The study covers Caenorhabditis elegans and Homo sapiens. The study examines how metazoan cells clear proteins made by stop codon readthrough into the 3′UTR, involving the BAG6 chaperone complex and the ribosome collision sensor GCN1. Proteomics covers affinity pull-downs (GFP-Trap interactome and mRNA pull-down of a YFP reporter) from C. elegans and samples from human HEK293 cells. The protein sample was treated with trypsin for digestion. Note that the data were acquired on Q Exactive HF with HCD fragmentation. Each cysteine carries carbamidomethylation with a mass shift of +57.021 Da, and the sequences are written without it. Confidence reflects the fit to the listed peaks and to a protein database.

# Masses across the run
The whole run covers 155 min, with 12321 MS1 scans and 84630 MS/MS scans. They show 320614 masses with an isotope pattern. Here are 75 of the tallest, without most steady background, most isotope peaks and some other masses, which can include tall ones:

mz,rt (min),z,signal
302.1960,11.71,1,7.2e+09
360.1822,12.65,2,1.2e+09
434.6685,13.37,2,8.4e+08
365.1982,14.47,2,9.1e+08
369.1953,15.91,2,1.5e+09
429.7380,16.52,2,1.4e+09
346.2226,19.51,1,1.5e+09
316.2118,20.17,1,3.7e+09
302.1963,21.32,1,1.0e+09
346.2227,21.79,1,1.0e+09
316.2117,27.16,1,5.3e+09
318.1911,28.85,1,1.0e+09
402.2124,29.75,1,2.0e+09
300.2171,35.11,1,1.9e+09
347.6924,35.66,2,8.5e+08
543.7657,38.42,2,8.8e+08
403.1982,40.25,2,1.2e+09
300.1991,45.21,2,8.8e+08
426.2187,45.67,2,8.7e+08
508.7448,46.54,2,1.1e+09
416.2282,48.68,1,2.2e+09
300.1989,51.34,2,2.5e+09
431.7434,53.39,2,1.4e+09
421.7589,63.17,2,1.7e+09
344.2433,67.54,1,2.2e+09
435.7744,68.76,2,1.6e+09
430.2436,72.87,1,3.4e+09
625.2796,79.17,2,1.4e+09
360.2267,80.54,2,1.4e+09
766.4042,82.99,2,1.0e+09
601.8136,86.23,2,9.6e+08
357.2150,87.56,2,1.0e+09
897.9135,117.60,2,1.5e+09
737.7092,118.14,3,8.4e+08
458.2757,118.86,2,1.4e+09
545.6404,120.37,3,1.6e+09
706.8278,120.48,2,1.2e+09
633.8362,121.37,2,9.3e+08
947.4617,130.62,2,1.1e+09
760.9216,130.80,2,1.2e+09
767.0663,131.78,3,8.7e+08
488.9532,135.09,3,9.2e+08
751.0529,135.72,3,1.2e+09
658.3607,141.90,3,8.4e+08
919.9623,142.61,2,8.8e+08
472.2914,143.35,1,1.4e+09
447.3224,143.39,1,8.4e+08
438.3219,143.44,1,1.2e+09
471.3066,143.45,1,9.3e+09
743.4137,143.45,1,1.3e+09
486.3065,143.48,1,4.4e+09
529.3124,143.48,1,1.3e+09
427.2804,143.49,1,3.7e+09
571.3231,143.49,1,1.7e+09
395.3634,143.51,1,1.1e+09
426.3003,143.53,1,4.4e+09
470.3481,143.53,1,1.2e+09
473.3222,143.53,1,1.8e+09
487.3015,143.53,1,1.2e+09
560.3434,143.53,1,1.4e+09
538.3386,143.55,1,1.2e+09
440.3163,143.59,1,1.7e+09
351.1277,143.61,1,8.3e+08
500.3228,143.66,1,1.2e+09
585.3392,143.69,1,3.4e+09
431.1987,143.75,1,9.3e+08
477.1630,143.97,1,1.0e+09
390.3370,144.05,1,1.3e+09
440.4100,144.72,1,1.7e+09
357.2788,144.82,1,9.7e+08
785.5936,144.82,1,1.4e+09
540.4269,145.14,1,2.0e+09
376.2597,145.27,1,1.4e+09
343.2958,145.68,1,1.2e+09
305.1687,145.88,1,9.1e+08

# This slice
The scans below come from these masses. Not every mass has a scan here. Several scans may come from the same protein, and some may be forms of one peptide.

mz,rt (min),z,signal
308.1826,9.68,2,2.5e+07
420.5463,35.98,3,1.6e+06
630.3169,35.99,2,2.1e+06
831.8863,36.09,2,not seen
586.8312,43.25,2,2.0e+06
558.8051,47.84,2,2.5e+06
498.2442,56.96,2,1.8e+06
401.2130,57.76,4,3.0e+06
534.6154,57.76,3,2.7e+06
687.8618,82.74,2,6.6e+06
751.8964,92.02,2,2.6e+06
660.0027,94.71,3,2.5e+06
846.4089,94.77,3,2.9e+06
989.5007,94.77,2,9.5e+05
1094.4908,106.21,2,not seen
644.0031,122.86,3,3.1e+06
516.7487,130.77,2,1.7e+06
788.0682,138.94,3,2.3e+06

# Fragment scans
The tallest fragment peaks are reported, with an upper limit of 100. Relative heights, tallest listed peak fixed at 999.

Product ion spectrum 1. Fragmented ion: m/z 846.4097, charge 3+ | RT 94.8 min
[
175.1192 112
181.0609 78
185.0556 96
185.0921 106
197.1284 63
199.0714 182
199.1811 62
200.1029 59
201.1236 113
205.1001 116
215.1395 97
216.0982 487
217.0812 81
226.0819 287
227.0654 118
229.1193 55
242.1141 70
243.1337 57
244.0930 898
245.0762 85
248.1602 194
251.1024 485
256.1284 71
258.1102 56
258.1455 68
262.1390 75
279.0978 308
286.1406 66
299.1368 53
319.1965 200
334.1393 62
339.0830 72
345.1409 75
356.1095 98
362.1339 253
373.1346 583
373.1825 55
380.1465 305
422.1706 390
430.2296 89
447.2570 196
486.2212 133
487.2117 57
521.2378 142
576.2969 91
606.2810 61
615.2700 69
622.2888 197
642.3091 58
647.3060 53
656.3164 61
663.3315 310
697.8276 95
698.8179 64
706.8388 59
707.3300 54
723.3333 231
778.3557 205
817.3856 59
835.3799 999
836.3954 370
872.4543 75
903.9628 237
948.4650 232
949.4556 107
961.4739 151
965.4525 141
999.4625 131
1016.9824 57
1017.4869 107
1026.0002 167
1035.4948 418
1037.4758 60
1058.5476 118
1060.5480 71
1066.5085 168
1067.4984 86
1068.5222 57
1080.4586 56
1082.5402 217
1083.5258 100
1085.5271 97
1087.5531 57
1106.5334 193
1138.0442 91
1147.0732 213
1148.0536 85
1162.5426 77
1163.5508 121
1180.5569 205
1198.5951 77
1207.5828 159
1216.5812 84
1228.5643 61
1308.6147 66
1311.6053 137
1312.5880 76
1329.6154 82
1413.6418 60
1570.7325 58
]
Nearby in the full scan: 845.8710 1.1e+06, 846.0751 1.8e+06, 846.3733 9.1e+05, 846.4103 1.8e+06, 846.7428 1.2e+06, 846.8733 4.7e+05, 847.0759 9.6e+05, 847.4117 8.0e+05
Putative peptide: NEELEDLRQTTTASLGDSEQATK at M+1 (confidence 0.99)
Protein: Phorbol-ester/DAG-type domain-containing protein (citk-2, Q21025)
Labelled peaks: 199.07 internal SE-H2O, 200.10 internal QA, 201.12 internal SL, 215.14 internal EL-CO, 216.10 a2, 217.08 internal SE, 226.08 b2-H2O, 227.07 b2-NH3, 229.12 internal DL, 243.13 internal EL, 244.09 b2, 245.08 internal ED, 248.16 y2, 258.11 internal EQ, 258.15 internal SLG, 286.14 internal LGD, 319.20 y3, 345.14 a3, 356.11 b3-NH3, 373.13 b3, 430.23 y4-NH3, 447.26 y4, 486.22 b4, 576.30 y5, 606.28 b10-NH3 2+, 615.27 b5, 656.32 b11-H2O 2+, 663.33 y6, 706.84 b12-H2O 2+, 707.33 b12-NH3 2+, 778.36 y7, 835.38 y8, 903.96 y17 2+, 948.47 y9, 961.47 y18 2+, 999.46 b8, 1016.98 y19-H2O 2+, 1017.49 y10-H2O, 1026.00 y19 2+, 1035.49 y10, 1082.54 y20 2+, 1106.53 y11, 1138.04 y21-H2O 2+, 1147.07 y21 2+, 1207.58 y12, 1228.56 b10, 1308.61 y13, 1311.61 b11-H2O, 1312.59 b11-NH3, 1329.62 b11, 1413.64 b12-NH3, 1570.73 b14-H2O

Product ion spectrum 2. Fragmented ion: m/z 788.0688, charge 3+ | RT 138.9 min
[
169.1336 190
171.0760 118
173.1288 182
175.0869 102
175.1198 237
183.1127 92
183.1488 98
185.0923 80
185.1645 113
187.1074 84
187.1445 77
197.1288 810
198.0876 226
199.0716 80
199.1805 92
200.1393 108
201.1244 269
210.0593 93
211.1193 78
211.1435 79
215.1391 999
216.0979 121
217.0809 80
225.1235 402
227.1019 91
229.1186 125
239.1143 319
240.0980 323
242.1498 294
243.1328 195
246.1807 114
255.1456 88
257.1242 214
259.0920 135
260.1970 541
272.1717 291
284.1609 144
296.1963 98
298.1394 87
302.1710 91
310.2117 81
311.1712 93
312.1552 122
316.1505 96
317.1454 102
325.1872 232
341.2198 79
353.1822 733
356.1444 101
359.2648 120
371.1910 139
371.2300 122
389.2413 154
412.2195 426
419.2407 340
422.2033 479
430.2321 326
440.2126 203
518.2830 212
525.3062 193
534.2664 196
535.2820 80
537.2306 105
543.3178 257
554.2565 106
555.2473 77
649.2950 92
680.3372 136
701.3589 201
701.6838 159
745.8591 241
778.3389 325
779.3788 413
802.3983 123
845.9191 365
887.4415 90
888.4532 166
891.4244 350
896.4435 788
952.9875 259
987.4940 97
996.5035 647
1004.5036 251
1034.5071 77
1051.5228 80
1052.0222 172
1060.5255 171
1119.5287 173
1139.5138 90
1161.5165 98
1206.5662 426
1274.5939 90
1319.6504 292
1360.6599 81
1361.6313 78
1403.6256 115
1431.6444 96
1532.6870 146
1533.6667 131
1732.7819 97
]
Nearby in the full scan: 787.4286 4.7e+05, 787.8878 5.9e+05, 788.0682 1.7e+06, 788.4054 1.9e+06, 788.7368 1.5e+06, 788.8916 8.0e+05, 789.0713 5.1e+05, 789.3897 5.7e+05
Putative peptide: ELQSLTSLMAERDEQIEELK (confidence 0.99)
Protein: Phorbol-ester/DAG-type domain-containing protein (citk-2, Q21025)
Labelled peaks: 215.14 a2, 225.12 b2-H2O, 243.13 b2, 260.20 y2, 284.16 internal SLT-H2O, 302.17 internal SLT, 353.18 b3-H2O, 371.19 b3, 371.23 y3-H2O, 389.24 y3, 430.23 internal QSLT, 440.21 b4-H2O, 518.28 y4, 680.34 b12 2+, 745.86 y12 2+, 802.40 b14 2+, 845.92 y14 2+, 887.44 y15-H2O 2+, 888.45 y7, 896.44 y15 2+, 952.99 y16 2+, 987.49 b17 2+, 996.50 y17 2+, 1051.52 y18-H2O 2+, 1052.02 y18-NH3 2+, 1060.53 y18 2+
Looks chimeric with: QQISDLLEDDFPR, 2+, precursor 788.39. Ions: 175.12 y1, 257.12 b2, 272.17 y2, 419.24 y3, 534.27 y4, 649.30 y5, 778.34 y6, 891.42 y7, 1004.50 y8, 1119.53 y9, 1206.57 y10, 1319.65 y11

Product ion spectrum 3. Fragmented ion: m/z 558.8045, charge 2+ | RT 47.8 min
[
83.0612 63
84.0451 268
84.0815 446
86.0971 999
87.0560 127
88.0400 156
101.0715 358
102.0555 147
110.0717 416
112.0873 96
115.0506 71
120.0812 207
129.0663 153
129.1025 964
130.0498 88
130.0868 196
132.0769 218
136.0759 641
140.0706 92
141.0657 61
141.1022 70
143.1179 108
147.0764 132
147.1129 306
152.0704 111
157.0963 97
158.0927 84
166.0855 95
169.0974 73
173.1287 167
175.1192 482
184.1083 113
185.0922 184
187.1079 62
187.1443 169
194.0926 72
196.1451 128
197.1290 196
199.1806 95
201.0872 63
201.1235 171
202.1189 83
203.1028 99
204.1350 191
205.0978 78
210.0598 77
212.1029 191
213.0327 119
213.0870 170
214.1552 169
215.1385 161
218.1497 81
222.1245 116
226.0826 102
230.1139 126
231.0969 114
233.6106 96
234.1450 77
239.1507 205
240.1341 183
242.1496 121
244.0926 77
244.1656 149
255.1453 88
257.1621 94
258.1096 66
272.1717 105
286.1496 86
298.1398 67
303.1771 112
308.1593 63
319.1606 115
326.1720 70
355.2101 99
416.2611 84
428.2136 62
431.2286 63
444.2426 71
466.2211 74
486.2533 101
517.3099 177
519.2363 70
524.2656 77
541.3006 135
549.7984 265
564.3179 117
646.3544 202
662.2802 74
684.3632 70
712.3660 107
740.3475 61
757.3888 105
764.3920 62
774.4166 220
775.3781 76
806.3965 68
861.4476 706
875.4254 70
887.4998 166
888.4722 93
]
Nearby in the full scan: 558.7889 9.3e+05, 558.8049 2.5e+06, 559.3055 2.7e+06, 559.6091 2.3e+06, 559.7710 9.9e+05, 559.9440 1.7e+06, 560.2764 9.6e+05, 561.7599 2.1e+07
Putative peptide: QTLQETIQR (confidence 0.99)
Protein: Phorbol-ester/DAG-type domain-containing protein (citk-2, Q21025)
Labelled peaks: 84.05 imm E-H2O, 86.10 imm L/I, 101.07 a1, 102.06 imm E, 112.09 imm R-NH3, 158.09 y1-NH3, 175.12 y1, 202.12 a2, 212.10 b2-H2O, 213.09 b2-NH3, 230.11 b2, 286.15 y2-NH3, 303.18 y2, 326.17 b3-NH3, 416.26 y3, 486.25 y8-NH3 2+, 517.31 y4, 549.80 precursor-H2O 2+, 646.35 y5, 757.39 y6-NH3, 774.42 y6, 887.50 y7

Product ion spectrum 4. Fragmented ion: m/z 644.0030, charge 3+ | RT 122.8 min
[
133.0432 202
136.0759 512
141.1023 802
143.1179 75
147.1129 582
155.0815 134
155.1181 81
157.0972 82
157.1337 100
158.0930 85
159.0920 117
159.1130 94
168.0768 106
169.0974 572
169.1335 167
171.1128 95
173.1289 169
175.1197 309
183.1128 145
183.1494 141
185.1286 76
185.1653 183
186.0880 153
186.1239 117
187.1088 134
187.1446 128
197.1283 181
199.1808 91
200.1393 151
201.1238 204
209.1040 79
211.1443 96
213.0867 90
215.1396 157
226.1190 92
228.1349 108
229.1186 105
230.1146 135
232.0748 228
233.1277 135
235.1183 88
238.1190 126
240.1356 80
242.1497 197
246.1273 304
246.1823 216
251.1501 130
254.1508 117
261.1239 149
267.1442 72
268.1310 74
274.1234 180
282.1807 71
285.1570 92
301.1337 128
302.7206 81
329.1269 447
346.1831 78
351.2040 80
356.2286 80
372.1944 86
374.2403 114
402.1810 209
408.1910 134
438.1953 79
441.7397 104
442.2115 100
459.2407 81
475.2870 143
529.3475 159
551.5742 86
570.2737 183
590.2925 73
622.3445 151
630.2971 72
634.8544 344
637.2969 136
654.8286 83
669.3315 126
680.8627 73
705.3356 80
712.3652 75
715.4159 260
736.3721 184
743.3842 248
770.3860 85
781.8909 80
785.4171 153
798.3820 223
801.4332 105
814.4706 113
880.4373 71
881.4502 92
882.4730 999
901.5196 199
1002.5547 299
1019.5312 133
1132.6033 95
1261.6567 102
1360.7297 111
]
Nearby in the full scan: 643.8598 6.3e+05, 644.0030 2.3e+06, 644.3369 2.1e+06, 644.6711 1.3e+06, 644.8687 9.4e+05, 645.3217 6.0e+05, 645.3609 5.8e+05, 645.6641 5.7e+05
Putative peptide: PACLQVELHPYFTQVK (confidence 0.99)
Protein: NADP-dependent oxidoreductase domain-containing protein (CELE_Y39G8B.1, Q9NAI5)
Labelled peaks: 133.04 imm C(cam), 136.08 imm Y, 141.10 a2, 147.11 y1, 169.10 b2, 200.14 internal QV-CO, 201.12 internal VE-CO, 228.13 internal QV, 229.12 internal VE, 230.11 internal TQ, 232.07 internal AC, 233.13 internal PY-CO, 235.12 internal HP, 242.15 internal LQ, 246.13 internal CL-CO, 246.18 y2, 251.15 internal LH, 261.12 internal PY, 274.12 internal CL, 301.13 a3, 329.13 b3, 356.23 y3-H2O, 374.24 y3, 402.18 internal CLQ, 408.19 internal PYF, 441.74 y7 2+, 442.21 b4, 475.29 y4, 570.27 b5, 637.30 internal PYFTQ, 654.83 b11 2+, 669.33 b6, 680.86 y11 2+, 736.37 y12-NH3 2+, 770.39 a7, 785.42 y6, 798.38 b7, 801.43 y13 2+, 881.45 y14 2+, 882.47 y7, 1019.53 y8, 1132.60 y9, 1261.66 y10, 1360.73 y11

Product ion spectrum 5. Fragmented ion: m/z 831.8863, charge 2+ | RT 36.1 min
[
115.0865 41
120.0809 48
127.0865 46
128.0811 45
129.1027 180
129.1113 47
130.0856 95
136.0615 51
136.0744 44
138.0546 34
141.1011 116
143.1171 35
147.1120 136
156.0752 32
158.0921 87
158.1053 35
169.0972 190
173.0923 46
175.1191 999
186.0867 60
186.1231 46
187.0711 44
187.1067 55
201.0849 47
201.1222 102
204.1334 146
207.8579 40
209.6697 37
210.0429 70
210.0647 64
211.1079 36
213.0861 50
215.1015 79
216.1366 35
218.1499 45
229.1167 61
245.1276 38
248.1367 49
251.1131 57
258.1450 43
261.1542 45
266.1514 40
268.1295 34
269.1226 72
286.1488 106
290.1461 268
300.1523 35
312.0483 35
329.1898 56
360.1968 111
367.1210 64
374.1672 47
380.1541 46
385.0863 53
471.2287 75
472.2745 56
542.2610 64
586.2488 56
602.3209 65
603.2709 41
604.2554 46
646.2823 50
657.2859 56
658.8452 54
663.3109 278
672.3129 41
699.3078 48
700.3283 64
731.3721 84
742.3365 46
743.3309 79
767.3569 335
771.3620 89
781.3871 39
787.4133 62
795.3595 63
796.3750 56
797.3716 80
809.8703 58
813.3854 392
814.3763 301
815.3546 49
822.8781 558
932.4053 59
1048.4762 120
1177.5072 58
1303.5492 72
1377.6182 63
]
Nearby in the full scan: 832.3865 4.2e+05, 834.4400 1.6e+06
Putative peptide: EREAESTEELENAR (confidence 0.95)
Protein: Structural maintenance of chromosomes protein 1 (him-1, O01789)
Labelled peaks: 129.11 imm R, 158.09 y1-NH3, 175.12 y1, 269.12 b2-NH3, 286.15 b2, 360.20 y3, 471.23 y4-H2O, 602.32 y5, 731.37 y6, 767.36 y13 2+, 822.88 precursor-H2O 2+, 932.41 b8, 1048.48 y9, 1177.51 y10, 1303.55 b11, 1377.62 y12

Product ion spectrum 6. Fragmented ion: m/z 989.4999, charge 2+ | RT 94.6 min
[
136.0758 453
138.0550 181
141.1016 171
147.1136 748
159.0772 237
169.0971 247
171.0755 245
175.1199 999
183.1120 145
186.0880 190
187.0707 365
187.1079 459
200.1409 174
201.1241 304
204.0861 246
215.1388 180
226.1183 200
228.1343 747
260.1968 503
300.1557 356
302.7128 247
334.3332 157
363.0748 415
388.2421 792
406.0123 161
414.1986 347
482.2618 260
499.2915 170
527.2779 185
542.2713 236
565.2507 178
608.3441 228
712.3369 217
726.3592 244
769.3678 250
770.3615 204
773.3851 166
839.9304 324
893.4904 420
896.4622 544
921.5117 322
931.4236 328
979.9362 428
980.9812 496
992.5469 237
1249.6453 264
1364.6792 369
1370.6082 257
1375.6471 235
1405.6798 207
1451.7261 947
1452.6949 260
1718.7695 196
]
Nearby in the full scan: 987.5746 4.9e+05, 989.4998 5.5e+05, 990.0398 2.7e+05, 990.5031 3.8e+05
Putative peptide: GELNLSDEQVREYGQLK (confidence 0.99)
Protein: Structural maintenance of chromosomes protein 1 (him-1, O01789)
Labelled peaks: 136.08 imm Y, 147.11 y1, 159.08 a2, 183.11 internal LS-H2O, 186.09 internal GQ, 187.07 b2, 200.14 internal LN-CO, 201.12 internal LS, 228.13 internal LN, 260.20 y2, 300.16 b3, 414.20 b4, 527.28 b5, 608.34 y5, 726.36 y12 2+, 839.93 y14 2+, 893.49 y7, 896.46 y15 2+, 980.98 precursor-NH3 2+, 992.55 y8, 1249.65 y10, 1364.68 y11, 1451.73 y12, 1718.77 b15

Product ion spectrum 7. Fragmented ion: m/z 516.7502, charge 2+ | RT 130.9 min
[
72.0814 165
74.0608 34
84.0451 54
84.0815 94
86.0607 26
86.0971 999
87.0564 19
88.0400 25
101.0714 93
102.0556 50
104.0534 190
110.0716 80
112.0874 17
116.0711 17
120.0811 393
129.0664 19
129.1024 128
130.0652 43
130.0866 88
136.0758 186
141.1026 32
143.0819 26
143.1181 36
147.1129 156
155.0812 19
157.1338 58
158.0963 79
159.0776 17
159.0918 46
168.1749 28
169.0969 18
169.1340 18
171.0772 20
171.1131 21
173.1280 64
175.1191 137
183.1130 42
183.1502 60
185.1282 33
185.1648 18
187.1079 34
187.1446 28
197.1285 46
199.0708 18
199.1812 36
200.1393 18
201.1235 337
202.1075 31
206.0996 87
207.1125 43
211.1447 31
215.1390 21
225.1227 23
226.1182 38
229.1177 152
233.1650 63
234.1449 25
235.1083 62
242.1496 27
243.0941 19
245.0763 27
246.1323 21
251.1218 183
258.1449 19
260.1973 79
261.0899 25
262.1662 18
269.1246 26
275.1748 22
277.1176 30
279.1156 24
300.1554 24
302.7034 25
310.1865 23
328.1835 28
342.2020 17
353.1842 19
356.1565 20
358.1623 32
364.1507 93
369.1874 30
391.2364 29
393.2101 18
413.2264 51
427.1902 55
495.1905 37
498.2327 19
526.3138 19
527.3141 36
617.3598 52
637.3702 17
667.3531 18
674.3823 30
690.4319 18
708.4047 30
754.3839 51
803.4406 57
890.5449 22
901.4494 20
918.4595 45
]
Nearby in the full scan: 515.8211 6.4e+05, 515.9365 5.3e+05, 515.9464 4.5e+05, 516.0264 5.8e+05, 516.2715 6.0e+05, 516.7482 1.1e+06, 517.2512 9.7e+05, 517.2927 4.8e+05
Putative peptide: MFSFEMIK (confidence 0.85) or anything else (confidence 0.15)
Protein: Phorbol-ester/DAG-type domain-containing protein (citk-2, Q21025)
Labelled peaks: 84.05 imm E-H2O, 84.08 imm K-NH3, 86.10 imm L/I, 102.06 imm E, 104.05 imm M, 120.08 imm F, 129.10 y1-H2O, 130.09 y1-NH3, 147.11 y1, 251.12 a2, 260.20 y2, 279.12 b2, 364.15 internal SFE, 369.19 y6-NH3 2+, 391.24 y3, 495.19 internal SFEM, 667.35 y5, 754.38 y6, 901.45 y7

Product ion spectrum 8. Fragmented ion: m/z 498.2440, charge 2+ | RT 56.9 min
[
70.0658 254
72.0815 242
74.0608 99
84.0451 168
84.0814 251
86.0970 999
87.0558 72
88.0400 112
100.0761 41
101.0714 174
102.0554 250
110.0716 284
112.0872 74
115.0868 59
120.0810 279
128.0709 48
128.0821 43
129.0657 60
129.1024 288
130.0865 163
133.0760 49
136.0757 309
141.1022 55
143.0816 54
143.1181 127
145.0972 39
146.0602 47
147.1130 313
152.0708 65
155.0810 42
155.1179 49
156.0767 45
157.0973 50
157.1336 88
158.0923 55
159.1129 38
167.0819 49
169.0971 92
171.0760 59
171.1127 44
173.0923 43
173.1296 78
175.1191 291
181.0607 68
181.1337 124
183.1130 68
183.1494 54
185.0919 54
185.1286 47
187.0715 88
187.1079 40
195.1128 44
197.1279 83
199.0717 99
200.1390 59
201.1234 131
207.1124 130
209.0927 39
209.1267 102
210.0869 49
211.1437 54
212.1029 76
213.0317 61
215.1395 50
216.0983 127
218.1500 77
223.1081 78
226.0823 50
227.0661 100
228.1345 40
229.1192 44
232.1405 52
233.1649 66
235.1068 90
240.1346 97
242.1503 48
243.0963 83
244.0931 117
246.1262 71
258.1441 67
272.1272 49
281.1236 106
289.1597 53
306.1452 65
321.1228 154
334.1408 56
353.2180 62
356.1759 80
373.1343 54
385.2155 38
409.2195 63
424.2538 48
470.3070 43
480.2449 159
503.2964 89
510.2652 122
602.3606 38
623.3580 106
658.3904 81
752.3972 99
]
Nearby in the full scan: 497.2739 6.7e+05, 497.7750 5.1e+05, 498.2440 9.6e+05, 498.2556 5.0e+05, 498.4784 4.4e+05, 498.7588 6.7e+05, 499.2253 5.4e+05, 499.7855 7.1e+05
Putative peptide: NEELTSFR (confidence 0.98)
Protein: Phorbol-ester/DAG-type domain-containing protein (citk-2, Q21025)
Labelled peaks: 74.06 imm T, 84.05 imm E-H2O, 86.10 imm L/I, 87.06 a1, 102.06 imm E, 112.09 imm R-NH3, 120.08 imm F, 158.09 y1-NH3, 175.12 y1, 216.10 a2, 226.08 b2-H2O, 227.07 b2-NH3, 244.09 b2, 373.13 b3, 409.22 y3, 510.27 y4, 623.36 y5, 752.40 y6

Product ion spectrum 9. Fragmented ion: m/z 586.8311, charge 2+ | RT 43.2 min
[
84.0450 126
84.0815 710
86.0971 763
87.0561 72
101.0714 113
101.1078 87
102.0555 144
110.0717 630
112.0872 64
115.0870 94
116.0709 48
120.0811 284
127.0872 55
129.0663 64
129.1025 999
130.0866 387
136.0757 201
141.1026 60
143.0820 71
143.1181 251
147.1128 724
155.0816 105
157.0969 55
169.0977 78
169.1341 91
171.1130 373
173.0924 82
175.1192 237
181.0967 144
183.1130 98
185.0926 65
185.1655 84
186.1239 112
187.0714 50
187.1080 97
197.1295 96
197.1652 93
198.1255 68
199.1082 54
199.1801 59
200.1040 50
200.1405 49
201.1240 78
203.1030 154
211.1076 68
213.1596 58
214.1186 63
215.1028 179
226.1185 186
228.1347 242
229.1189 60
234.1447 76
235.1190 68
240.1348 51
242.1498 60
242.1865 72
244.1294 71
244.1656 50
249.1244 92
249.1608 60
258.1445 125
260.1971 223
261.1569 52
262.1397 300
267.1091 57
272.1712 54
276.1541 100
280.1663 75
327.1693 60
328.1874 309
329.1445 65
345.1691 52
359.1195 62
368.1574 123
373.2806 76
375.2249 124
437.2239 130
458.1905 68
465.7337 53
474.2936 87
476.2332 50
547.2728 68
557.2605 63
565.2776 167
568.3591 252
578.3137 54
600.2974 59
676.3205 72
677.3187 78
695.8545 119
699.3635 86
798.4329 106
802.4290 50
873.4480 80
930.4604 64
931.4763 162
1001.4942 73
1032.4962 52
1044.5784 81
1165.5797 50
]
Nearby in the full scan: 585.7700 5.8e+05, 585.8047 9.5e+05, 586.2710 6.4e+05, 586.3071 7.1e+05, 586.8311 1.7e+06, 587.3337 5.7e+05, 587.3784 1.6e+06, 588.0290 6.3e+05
Putative peptide: KIENDVVIDK (confidence 0.99)
Protein: Structural maintenance of chromosomes protein 1 (him-1, O01789)
Labelled peaks: 84.05 imm E-H2O, 84.08 imm K-NH3, 86.10 imm L/I, 87.06 imm N, 101.11 a1, 102.06 imm E, 129.10 y1-H2O, 130.09 y1-NH3, 147.11 y1, 242.19 b2, 244.13 y2-H2O, 262.14 y2, 328.19 internal VID, 329.14 internal NDV, 359.12 internal END, 375.22 y3, 458.19 internal ENDV, 474.29 y4, 578.31 precursor-NH3 2+, 600.30 b5, 699.36 b6, 798.43 b7, 802.43 y7, 931.48 y8

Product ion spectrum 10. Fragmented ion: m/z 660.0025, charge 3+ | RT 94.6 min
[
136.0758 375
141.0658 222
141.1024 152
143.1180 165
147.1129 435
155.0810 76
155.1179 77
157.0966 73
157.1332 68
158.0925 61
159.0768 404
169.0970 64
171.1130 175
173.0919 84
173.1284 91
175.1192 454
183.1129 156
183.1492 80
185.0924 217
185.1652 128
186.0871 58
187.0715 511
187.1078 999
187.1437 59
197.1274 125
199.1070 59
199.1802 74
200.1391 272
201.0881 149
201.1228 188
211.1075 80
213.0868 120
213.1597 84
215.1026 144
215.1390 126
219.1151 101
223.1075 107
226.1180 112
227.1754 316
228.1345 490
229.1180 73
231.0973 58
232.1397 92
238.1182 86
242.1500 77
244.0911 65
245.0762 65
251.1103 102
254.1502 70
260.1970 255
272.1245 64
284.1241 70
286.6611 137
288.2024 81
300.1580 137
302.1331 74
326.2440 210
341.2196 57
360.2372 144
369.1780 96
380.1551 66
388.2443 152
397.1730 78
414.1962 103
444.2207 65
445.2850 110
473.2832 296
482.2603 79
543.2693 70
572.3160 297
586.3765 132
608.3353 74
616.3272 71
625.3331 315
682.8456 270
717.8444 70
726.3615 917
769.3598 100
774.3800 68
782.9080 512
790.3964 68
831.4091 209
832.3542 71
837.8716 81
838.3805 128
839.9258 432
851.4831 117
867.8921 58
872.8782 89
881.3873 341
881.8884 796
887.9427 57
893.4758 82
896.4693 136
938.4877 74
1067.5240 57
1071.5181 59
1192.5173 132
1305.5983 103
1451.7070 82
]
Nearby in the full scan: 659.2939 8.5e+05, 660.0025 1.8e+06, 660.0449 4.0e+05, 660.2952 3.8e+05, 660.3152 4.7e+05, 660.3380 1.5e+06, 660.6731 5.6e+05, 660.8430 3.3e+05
The same neutral mass as scan 6, in a different charge state and at about the same time. Shared peaks include scan 6's y1, y2, y5, y7, y12, y12 2+, y14 2+ and y15 2+.
Putative peptide: GELNLSDEQVREYGQLK (confidence 0.99)
Protein: Structural maintenance of chromosomes protein 1 (him-1, O01789)
Labelled peaks: 136.08 imm Y, 147.11 y1, 159.08 a2, 187.07 b2, 260.20 y2, 300.16 b3, 341.22 internal LNL, 397.17 b4-NH3, 414.20 b4, 445.29 y4, 608.34 y5, 616.33 y10-H2O 2+, 625.33 y10 2+, 682.85 y11 2+, 717.84 y12-NH3 2+, 726.36 y12 2+, 774.38 y13-NH3 2+, 782.91 y13 2+, 831.41 y14-NH3 2+, 839.93 y14 2+, 887.94 y15-NH3 2+, 893.48 y7, 896.47 y15 2+, 1451.71 y12

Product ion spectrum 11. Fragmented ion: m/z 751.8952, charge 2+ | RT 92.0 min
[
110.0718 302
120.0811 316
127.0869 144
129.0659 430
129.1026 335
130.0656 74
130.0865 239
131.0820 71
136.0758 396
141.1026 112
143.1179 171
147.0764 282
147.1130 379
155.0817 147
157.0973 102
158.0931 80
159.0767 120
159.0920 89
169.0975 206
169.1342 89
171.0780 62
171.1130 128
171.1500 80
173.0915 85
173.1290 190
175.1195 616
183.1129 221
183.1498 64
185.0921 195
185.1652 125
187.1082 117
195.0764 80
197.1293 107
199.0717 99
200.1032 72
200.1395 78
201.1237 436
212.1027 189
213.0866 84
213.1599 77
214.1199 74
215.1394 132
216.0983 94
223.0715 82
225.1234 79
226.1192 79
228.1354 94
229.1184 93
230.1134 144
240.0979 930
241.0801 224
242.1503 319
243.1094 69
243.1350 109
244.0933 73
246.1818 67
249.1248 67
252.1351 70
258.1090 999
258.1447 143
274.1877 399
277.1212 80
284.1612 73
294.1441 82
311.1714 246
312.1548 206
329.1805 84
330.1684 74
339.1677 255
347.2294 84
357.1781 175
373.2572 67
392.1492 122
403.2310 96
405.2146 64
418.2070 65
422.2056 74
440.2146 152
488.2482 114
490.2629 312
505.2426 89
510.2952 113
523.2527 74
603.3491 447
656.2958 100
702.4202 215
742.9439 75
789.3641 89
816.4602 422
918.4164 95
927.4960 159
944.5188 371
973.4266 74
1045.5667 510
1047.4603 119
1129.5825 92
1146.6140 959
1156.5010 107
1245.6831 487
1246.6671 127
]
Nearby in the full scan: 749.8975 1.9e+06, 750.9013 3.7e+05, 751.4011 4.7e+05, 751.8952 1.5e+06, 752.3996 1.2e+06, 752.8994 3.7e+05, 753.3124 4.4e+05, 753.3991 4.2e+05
Putative peptide: EQVTTQNVLSEVR (confidence 0.99)
Protein: Phorbol-ester/DAG-type domain-containing protein (citk-2, Q21025)
Labelled peaks: 158.09 y1-NH3, 173.13 internal VT-CO, 175.12 y1, 183.11 internal VT-H2O, 185.17 internal VL-CO, 200.14 internal QV-CO, 201.12 internal VT, 213.16 internal VL, 214.12 internal NV, 228.14 internal QV, 229.12 internal EV, 230.11 a2, 240.10 b2-H2O, 241.08 b2-NH3, 243.11 internal QN, 258.11 b2, 274.19 y2, 312.15 internal LSE-H2O, 329.18 a3, 330.17 internal LSE, 339.17 b3-H2O, 357.18 b3, 403.23 y3, 440.21 b4-H2O, 490.26 y4, 603.35 y5, 702.42 y6, 816.46 y7, 927.50 y8-NH3, 944.52 y8, 1045.57 y9, 1129.58 y10-NH3, 1146.61 y10, 1245.68 y11

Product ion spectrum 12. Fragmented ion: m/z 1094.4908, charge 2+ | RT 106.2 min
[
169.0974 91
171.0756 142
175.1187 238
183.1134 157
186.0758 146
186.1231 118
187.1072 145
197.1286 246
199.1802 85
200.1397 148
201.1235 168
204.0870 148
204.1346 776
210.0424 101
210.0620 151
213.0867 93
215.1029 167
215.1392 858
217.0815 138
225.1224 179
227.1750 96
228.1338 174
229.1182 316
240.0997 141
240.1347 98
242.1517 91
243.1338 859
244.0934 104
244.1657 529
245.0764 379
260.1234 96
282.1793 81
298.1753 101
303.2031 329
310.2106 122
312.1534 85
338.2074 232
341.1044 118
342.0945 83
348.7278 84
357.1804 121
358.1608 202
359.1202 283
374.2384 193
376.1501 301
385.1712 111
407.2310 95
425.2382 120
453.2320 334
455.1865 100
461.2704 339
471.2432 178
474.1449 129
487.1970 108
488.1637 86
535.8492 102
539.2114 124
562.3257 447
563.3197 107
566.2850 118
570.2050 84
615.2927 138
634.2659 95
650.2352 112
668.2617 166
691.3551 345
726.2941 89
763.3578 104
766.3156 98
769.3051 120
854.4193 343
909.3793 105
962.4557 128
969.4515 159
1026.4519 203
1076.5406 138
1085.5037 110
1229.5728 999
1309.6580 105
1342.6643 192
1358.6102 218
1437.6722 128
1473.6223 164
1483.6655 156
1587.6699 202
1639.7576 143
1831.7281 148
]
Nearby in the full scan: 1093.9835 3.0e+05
Putative peptide: ELLDENDEPYDYETSAVGK at M+1 (confidence 0.99)
Protein: Neprilysin-2 (nep-2, O44857)
Labelled peaks: 186.12 y2-H2O, 187.11 y2-NH3, 199.18 internal LL-CO, 201.12 internal LD-CO, 204.13 y2, 215.14 a2, 217.08 internal DE-CO, 225.12 b2-H2O, 227.18 internal LL, 228.13 internal AVG, 229.12 internal LD, 243.13 b2, 244.09 internal EN, 245.08 internal DE, 260.12 internal TSA, 303.20 y3, 338.21 b3-H2O, 358.16 internal LDE, 359.12 internal DEN, 374.24 y4, 376.15 internal PYD, 453.23 b4-H2O, 461.27 y5, 471.24 b4, 474.14 internal DEND, 488.16 internal ENDE, 539.21 internal PYDY, 562.33 y6, 615.29 y11 2+, 691.36 y7, 769.31 internal PYDYET, 854.42 y8, 969.45 y9, 1229.57 y11, 1358.61 y12, 1473.62 y13, 1587.67 y14, 1831.73 y16

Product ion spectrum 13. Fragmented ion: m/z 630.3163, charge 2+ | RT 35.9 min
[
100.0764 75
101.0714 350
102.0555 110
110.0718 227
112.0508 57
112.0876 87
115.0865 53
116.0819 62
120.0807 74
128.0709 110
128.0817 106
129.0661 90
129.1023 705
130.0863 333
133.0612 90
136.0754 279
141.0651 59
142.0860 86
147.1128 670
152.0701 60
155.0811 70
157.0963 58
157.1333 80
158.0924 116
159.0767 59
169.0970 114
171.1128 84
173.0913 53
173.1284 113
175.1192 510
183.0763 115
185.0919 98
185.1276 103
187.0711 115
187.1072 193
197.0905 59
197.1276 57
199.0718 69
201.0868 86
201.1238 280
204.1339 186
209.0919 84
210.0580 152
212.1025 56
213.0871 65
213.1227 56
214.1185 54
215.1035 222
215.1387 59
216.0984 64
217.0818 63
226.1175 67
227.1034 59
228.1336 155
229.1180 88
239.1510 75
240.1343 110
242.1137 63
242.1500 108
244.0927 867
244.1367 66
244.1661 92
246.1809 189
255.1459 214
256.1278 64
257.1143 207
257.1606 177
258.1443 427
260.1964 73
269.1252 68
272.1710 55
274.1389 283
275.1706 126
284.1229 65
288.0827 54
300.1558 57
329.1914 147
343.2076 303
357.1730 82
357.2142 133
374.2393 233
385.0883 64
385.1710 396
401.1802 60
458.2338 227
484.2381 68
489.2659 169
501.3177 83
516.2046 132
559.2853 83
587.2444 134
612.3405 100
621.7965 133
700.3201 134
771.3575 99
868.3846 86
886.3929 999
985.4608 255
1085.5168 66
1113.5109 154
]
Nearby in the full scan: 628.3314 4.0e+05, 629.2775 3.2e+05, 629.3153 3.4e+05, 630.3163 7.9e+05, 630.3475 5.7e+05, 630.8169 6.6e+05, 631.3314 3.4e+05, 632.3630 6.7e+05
Putative peptide: ERDDALADVQK (confidence 0.99)
Protein: Phorbol-ester/DAG-type domain-containing protein (citk-2, Q21025)
Labelled peaks: 101.07 imm Q, 102.06 a1, 112.09 imm R-NH3, 129.10 y1-H2O, 130.09 y1-NH3, 147.11 y1, 257.16 y2-H2O, 258.14 y2-NH3, 269.13 b2-NH3, 275.17 y2, 300.16 internal DAL, 357.21 y3-NH3, 374.24 y3, 401.18 b3, 489.27 y4, 516.20 b4, 587.24 b5, 621.80 precursor-NH3 2+, 700.32 b6, 771.36 b7, 868.38 b8-H2O, 886.39 b8, 985.46 b9, 1085.52 a10, 1113.51 b10

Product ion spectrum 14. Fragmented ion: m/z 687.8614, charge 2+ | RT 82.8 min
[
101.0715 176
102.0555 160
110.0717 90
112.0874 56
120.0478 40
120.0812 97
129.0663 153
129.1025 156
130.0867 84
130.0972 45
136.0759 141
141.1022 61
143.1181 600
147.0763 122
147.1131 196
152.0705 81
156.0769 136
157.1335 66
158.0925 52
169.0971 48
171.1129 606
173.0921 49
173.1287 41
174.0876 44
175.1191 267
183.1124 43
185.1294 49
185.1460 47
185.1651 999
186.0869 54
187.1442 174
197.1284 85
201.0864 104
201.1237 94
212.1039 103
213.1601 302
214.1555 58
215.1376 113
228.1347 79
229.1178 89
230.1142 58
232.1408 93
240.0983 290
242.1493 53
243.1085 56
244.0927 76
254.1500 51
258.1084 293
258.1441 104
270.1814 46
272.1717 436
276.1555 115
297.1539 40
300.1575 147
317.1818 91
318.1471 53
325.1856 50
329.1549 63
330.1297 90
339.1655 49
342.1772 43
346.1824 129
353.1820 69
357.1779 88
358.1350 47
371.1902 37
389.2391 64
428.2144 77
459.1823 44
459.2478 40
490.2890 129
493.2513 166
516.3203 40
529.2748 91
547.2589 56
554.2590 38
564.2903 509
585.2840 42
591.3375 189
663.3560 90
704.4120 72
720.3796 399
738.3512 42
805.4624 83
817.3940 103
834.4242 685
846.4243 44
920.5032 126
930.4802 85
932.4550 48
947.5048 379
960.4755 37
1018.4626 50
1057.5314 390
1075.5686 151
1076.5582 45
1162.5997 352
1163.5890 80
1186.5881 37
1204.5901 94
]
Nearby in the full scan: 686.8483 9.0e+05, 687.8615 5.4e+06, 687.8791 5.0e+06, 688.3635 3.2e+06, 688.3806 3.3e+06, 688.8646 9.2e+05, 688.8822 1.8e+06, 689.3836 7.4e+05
Putative peptide: AVEQLNGVAFNGR (confidence 0.99)
Protein: RRM domain-containing protein (CELE_R06C1.4, O62337)
Labelled peaks: 101.07 imm Q, 102.06 imm E, 112.09 imm R-NH3, 120.08 imm F, 143.12 a2, 158.09 y1-NH3, 171.11 b2, 175.12 y1, 228.13 internal GVA, 232.14 y2, 300.16 b3, 329.15 y3-NH3, 339.17 internal VEQ-H2O, 342.18 internal NGVA, 346.18 y3, 353.18 internal EQL-H2O, 357.18 internal VEQ, 371.19 internal EQL, 428.21 b4, 493.25 y4, 547.26 y5-NH3, 564.29 y5, 663.36 y6, 720.38 y7, 817.39 y8-NH3, 834.42 y8, 930.48 y9-NH3, 947.50 y9, 1075.57 y10, 1186.59 y11-H2O
Looks chimeric with: LVGGQDTLTTIEK, 2+, precursor 687.88. Ions: 147.11 y1, 213.16 b2, 270.18 b3, 276.16 y2, 389.24 y3, 490.29 y4, 591.34 y5, 805.46 y7, 1162.60 y11

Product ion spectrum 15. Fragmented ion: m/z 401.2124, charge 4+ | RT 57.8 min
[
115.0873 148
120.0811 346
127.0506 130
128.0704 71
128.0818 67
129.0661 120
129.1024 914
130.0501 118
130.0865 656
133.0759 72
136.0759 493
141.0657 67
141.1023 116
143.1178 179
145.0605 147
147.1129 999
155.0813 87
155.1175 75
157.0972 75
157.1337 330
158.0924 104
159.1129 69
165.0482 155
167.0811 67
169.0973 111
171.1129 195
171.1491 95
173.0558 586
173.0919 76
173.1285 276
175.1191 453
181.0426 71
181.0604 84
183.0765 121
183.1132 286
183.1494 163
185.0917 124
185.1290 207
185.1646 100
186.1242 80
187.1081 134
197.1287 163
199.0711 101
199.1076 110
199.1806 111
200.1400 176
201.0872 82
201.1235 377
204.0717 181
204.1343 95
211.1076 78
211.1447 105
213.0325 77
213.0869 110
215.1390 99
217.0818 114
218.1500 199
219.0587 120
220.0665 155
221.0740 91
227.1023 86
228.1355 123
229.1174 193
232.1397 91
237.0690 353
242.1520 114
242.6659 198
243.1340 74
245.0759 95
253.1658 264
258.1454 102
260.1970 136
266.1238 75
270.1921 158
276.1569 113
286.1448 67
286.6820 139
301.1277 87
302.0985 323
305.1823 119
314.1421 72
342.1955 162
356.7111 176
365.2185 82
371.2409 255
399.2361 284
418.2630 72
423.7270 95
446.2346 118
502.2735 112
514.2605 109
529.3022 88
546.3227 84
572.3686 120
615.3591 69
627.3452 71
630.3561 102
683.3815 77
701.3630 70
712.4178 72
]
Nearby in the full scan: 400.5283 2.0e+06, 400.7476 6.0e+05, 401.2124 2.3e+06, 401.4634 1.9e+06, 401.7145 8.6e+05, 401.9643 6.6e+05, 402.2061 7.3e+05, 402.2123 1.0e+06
Putative peptide: IRELDEYHQLSAK (confidence 0.99)
Protein: Phorbol-ester/DAG-type domain-containing protein (citk-2, Q21025)
Labelled peaks: 129.10 y1-H2O, 130.09 y1-NH3, 136.08 imm Y, 147.11 y1, 200.14 y2-H2O, 201.12 y2-NH3, 218.15 y2, 253.17 b2-NH3, 270.19 b2, 305.18 y3, 342.20 y6 2+, 371.24 a3, 399.24 b3, 418.26 y4, 423.73 y7 2+, 514.26 internal RELD, 529.30 y5-NH3, 546.32 y5, 627.35 b5, 683.38 y6
Looks chimeric with: NEEDPIHFAK, 3+, precursor 400.53. Ions: 365.22 y3, 502.27 y4, 615.36 y5, 712.42 y6

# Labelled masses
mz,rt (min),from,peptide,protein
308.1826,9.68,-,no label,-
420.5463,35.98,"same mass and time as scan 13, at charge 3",ERDDALADVQK,citk-2
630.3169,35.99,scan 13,ERDDALADVQK,citk-2
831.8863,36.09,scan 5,EREAESTEELENAR,him-1
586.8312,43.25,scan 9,KIENDVVIDK,him-1
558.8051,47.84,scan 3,QTLQETIQR,citk-2
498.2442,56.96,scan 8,NEELTSFR,citk-2
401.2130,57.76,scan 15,IRELDEYHQLSAK,citk-2
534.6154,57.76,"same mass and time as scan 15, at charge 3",IRELDEYHQLSAK,citk-2
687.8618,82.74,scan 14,AVEQLNGVAFNGR,RRM domain-containing protein (O62337)
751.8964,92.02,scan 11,EQVTTQNVLSEVR,citk-2
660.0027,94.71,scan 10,GELNLSDEQVREYGQLK,him-1
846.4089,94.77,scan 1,NEELEDLRQTTTASLGDSEQATK at M+1,citk-2
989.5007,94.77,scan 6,GELNLSDEQVREYGQLK,him-1
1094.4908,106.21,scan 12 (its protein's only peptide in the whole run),ELLDENDEPYDYETSAVGK at M+1,nep-2 (rests on one peptide)
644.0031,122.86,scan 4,PACLQVELHPYFTQVK,NADP-dependent oxidoreductase domain-containing protein (Q9NAI5)
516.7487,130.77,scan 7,MFSFEMIK,citk-2
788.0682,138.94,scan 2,ELQSLTSLMAERDEQIEELK,citk-2

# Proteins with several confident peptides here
- Scans 1, 2, 3, 7, 8, 11, 13 and 15: 8 peptides of Phorbol-ester/DAG-type domain-containing protein (citk-2, Q21025). These scans cover residues 131-139, 183-190, 231-243, 262-274, 305-327, 367-377, 388-407 and 410-417 of its 1286 residues.
- Scans 5, 6, 9 and 10: 3 peptides of Structural maintenance of chromosomes protein 1 (him-1, O01789). These scans cover residues 373-389, 468-477 and 1056-1069 of its 1262 residues.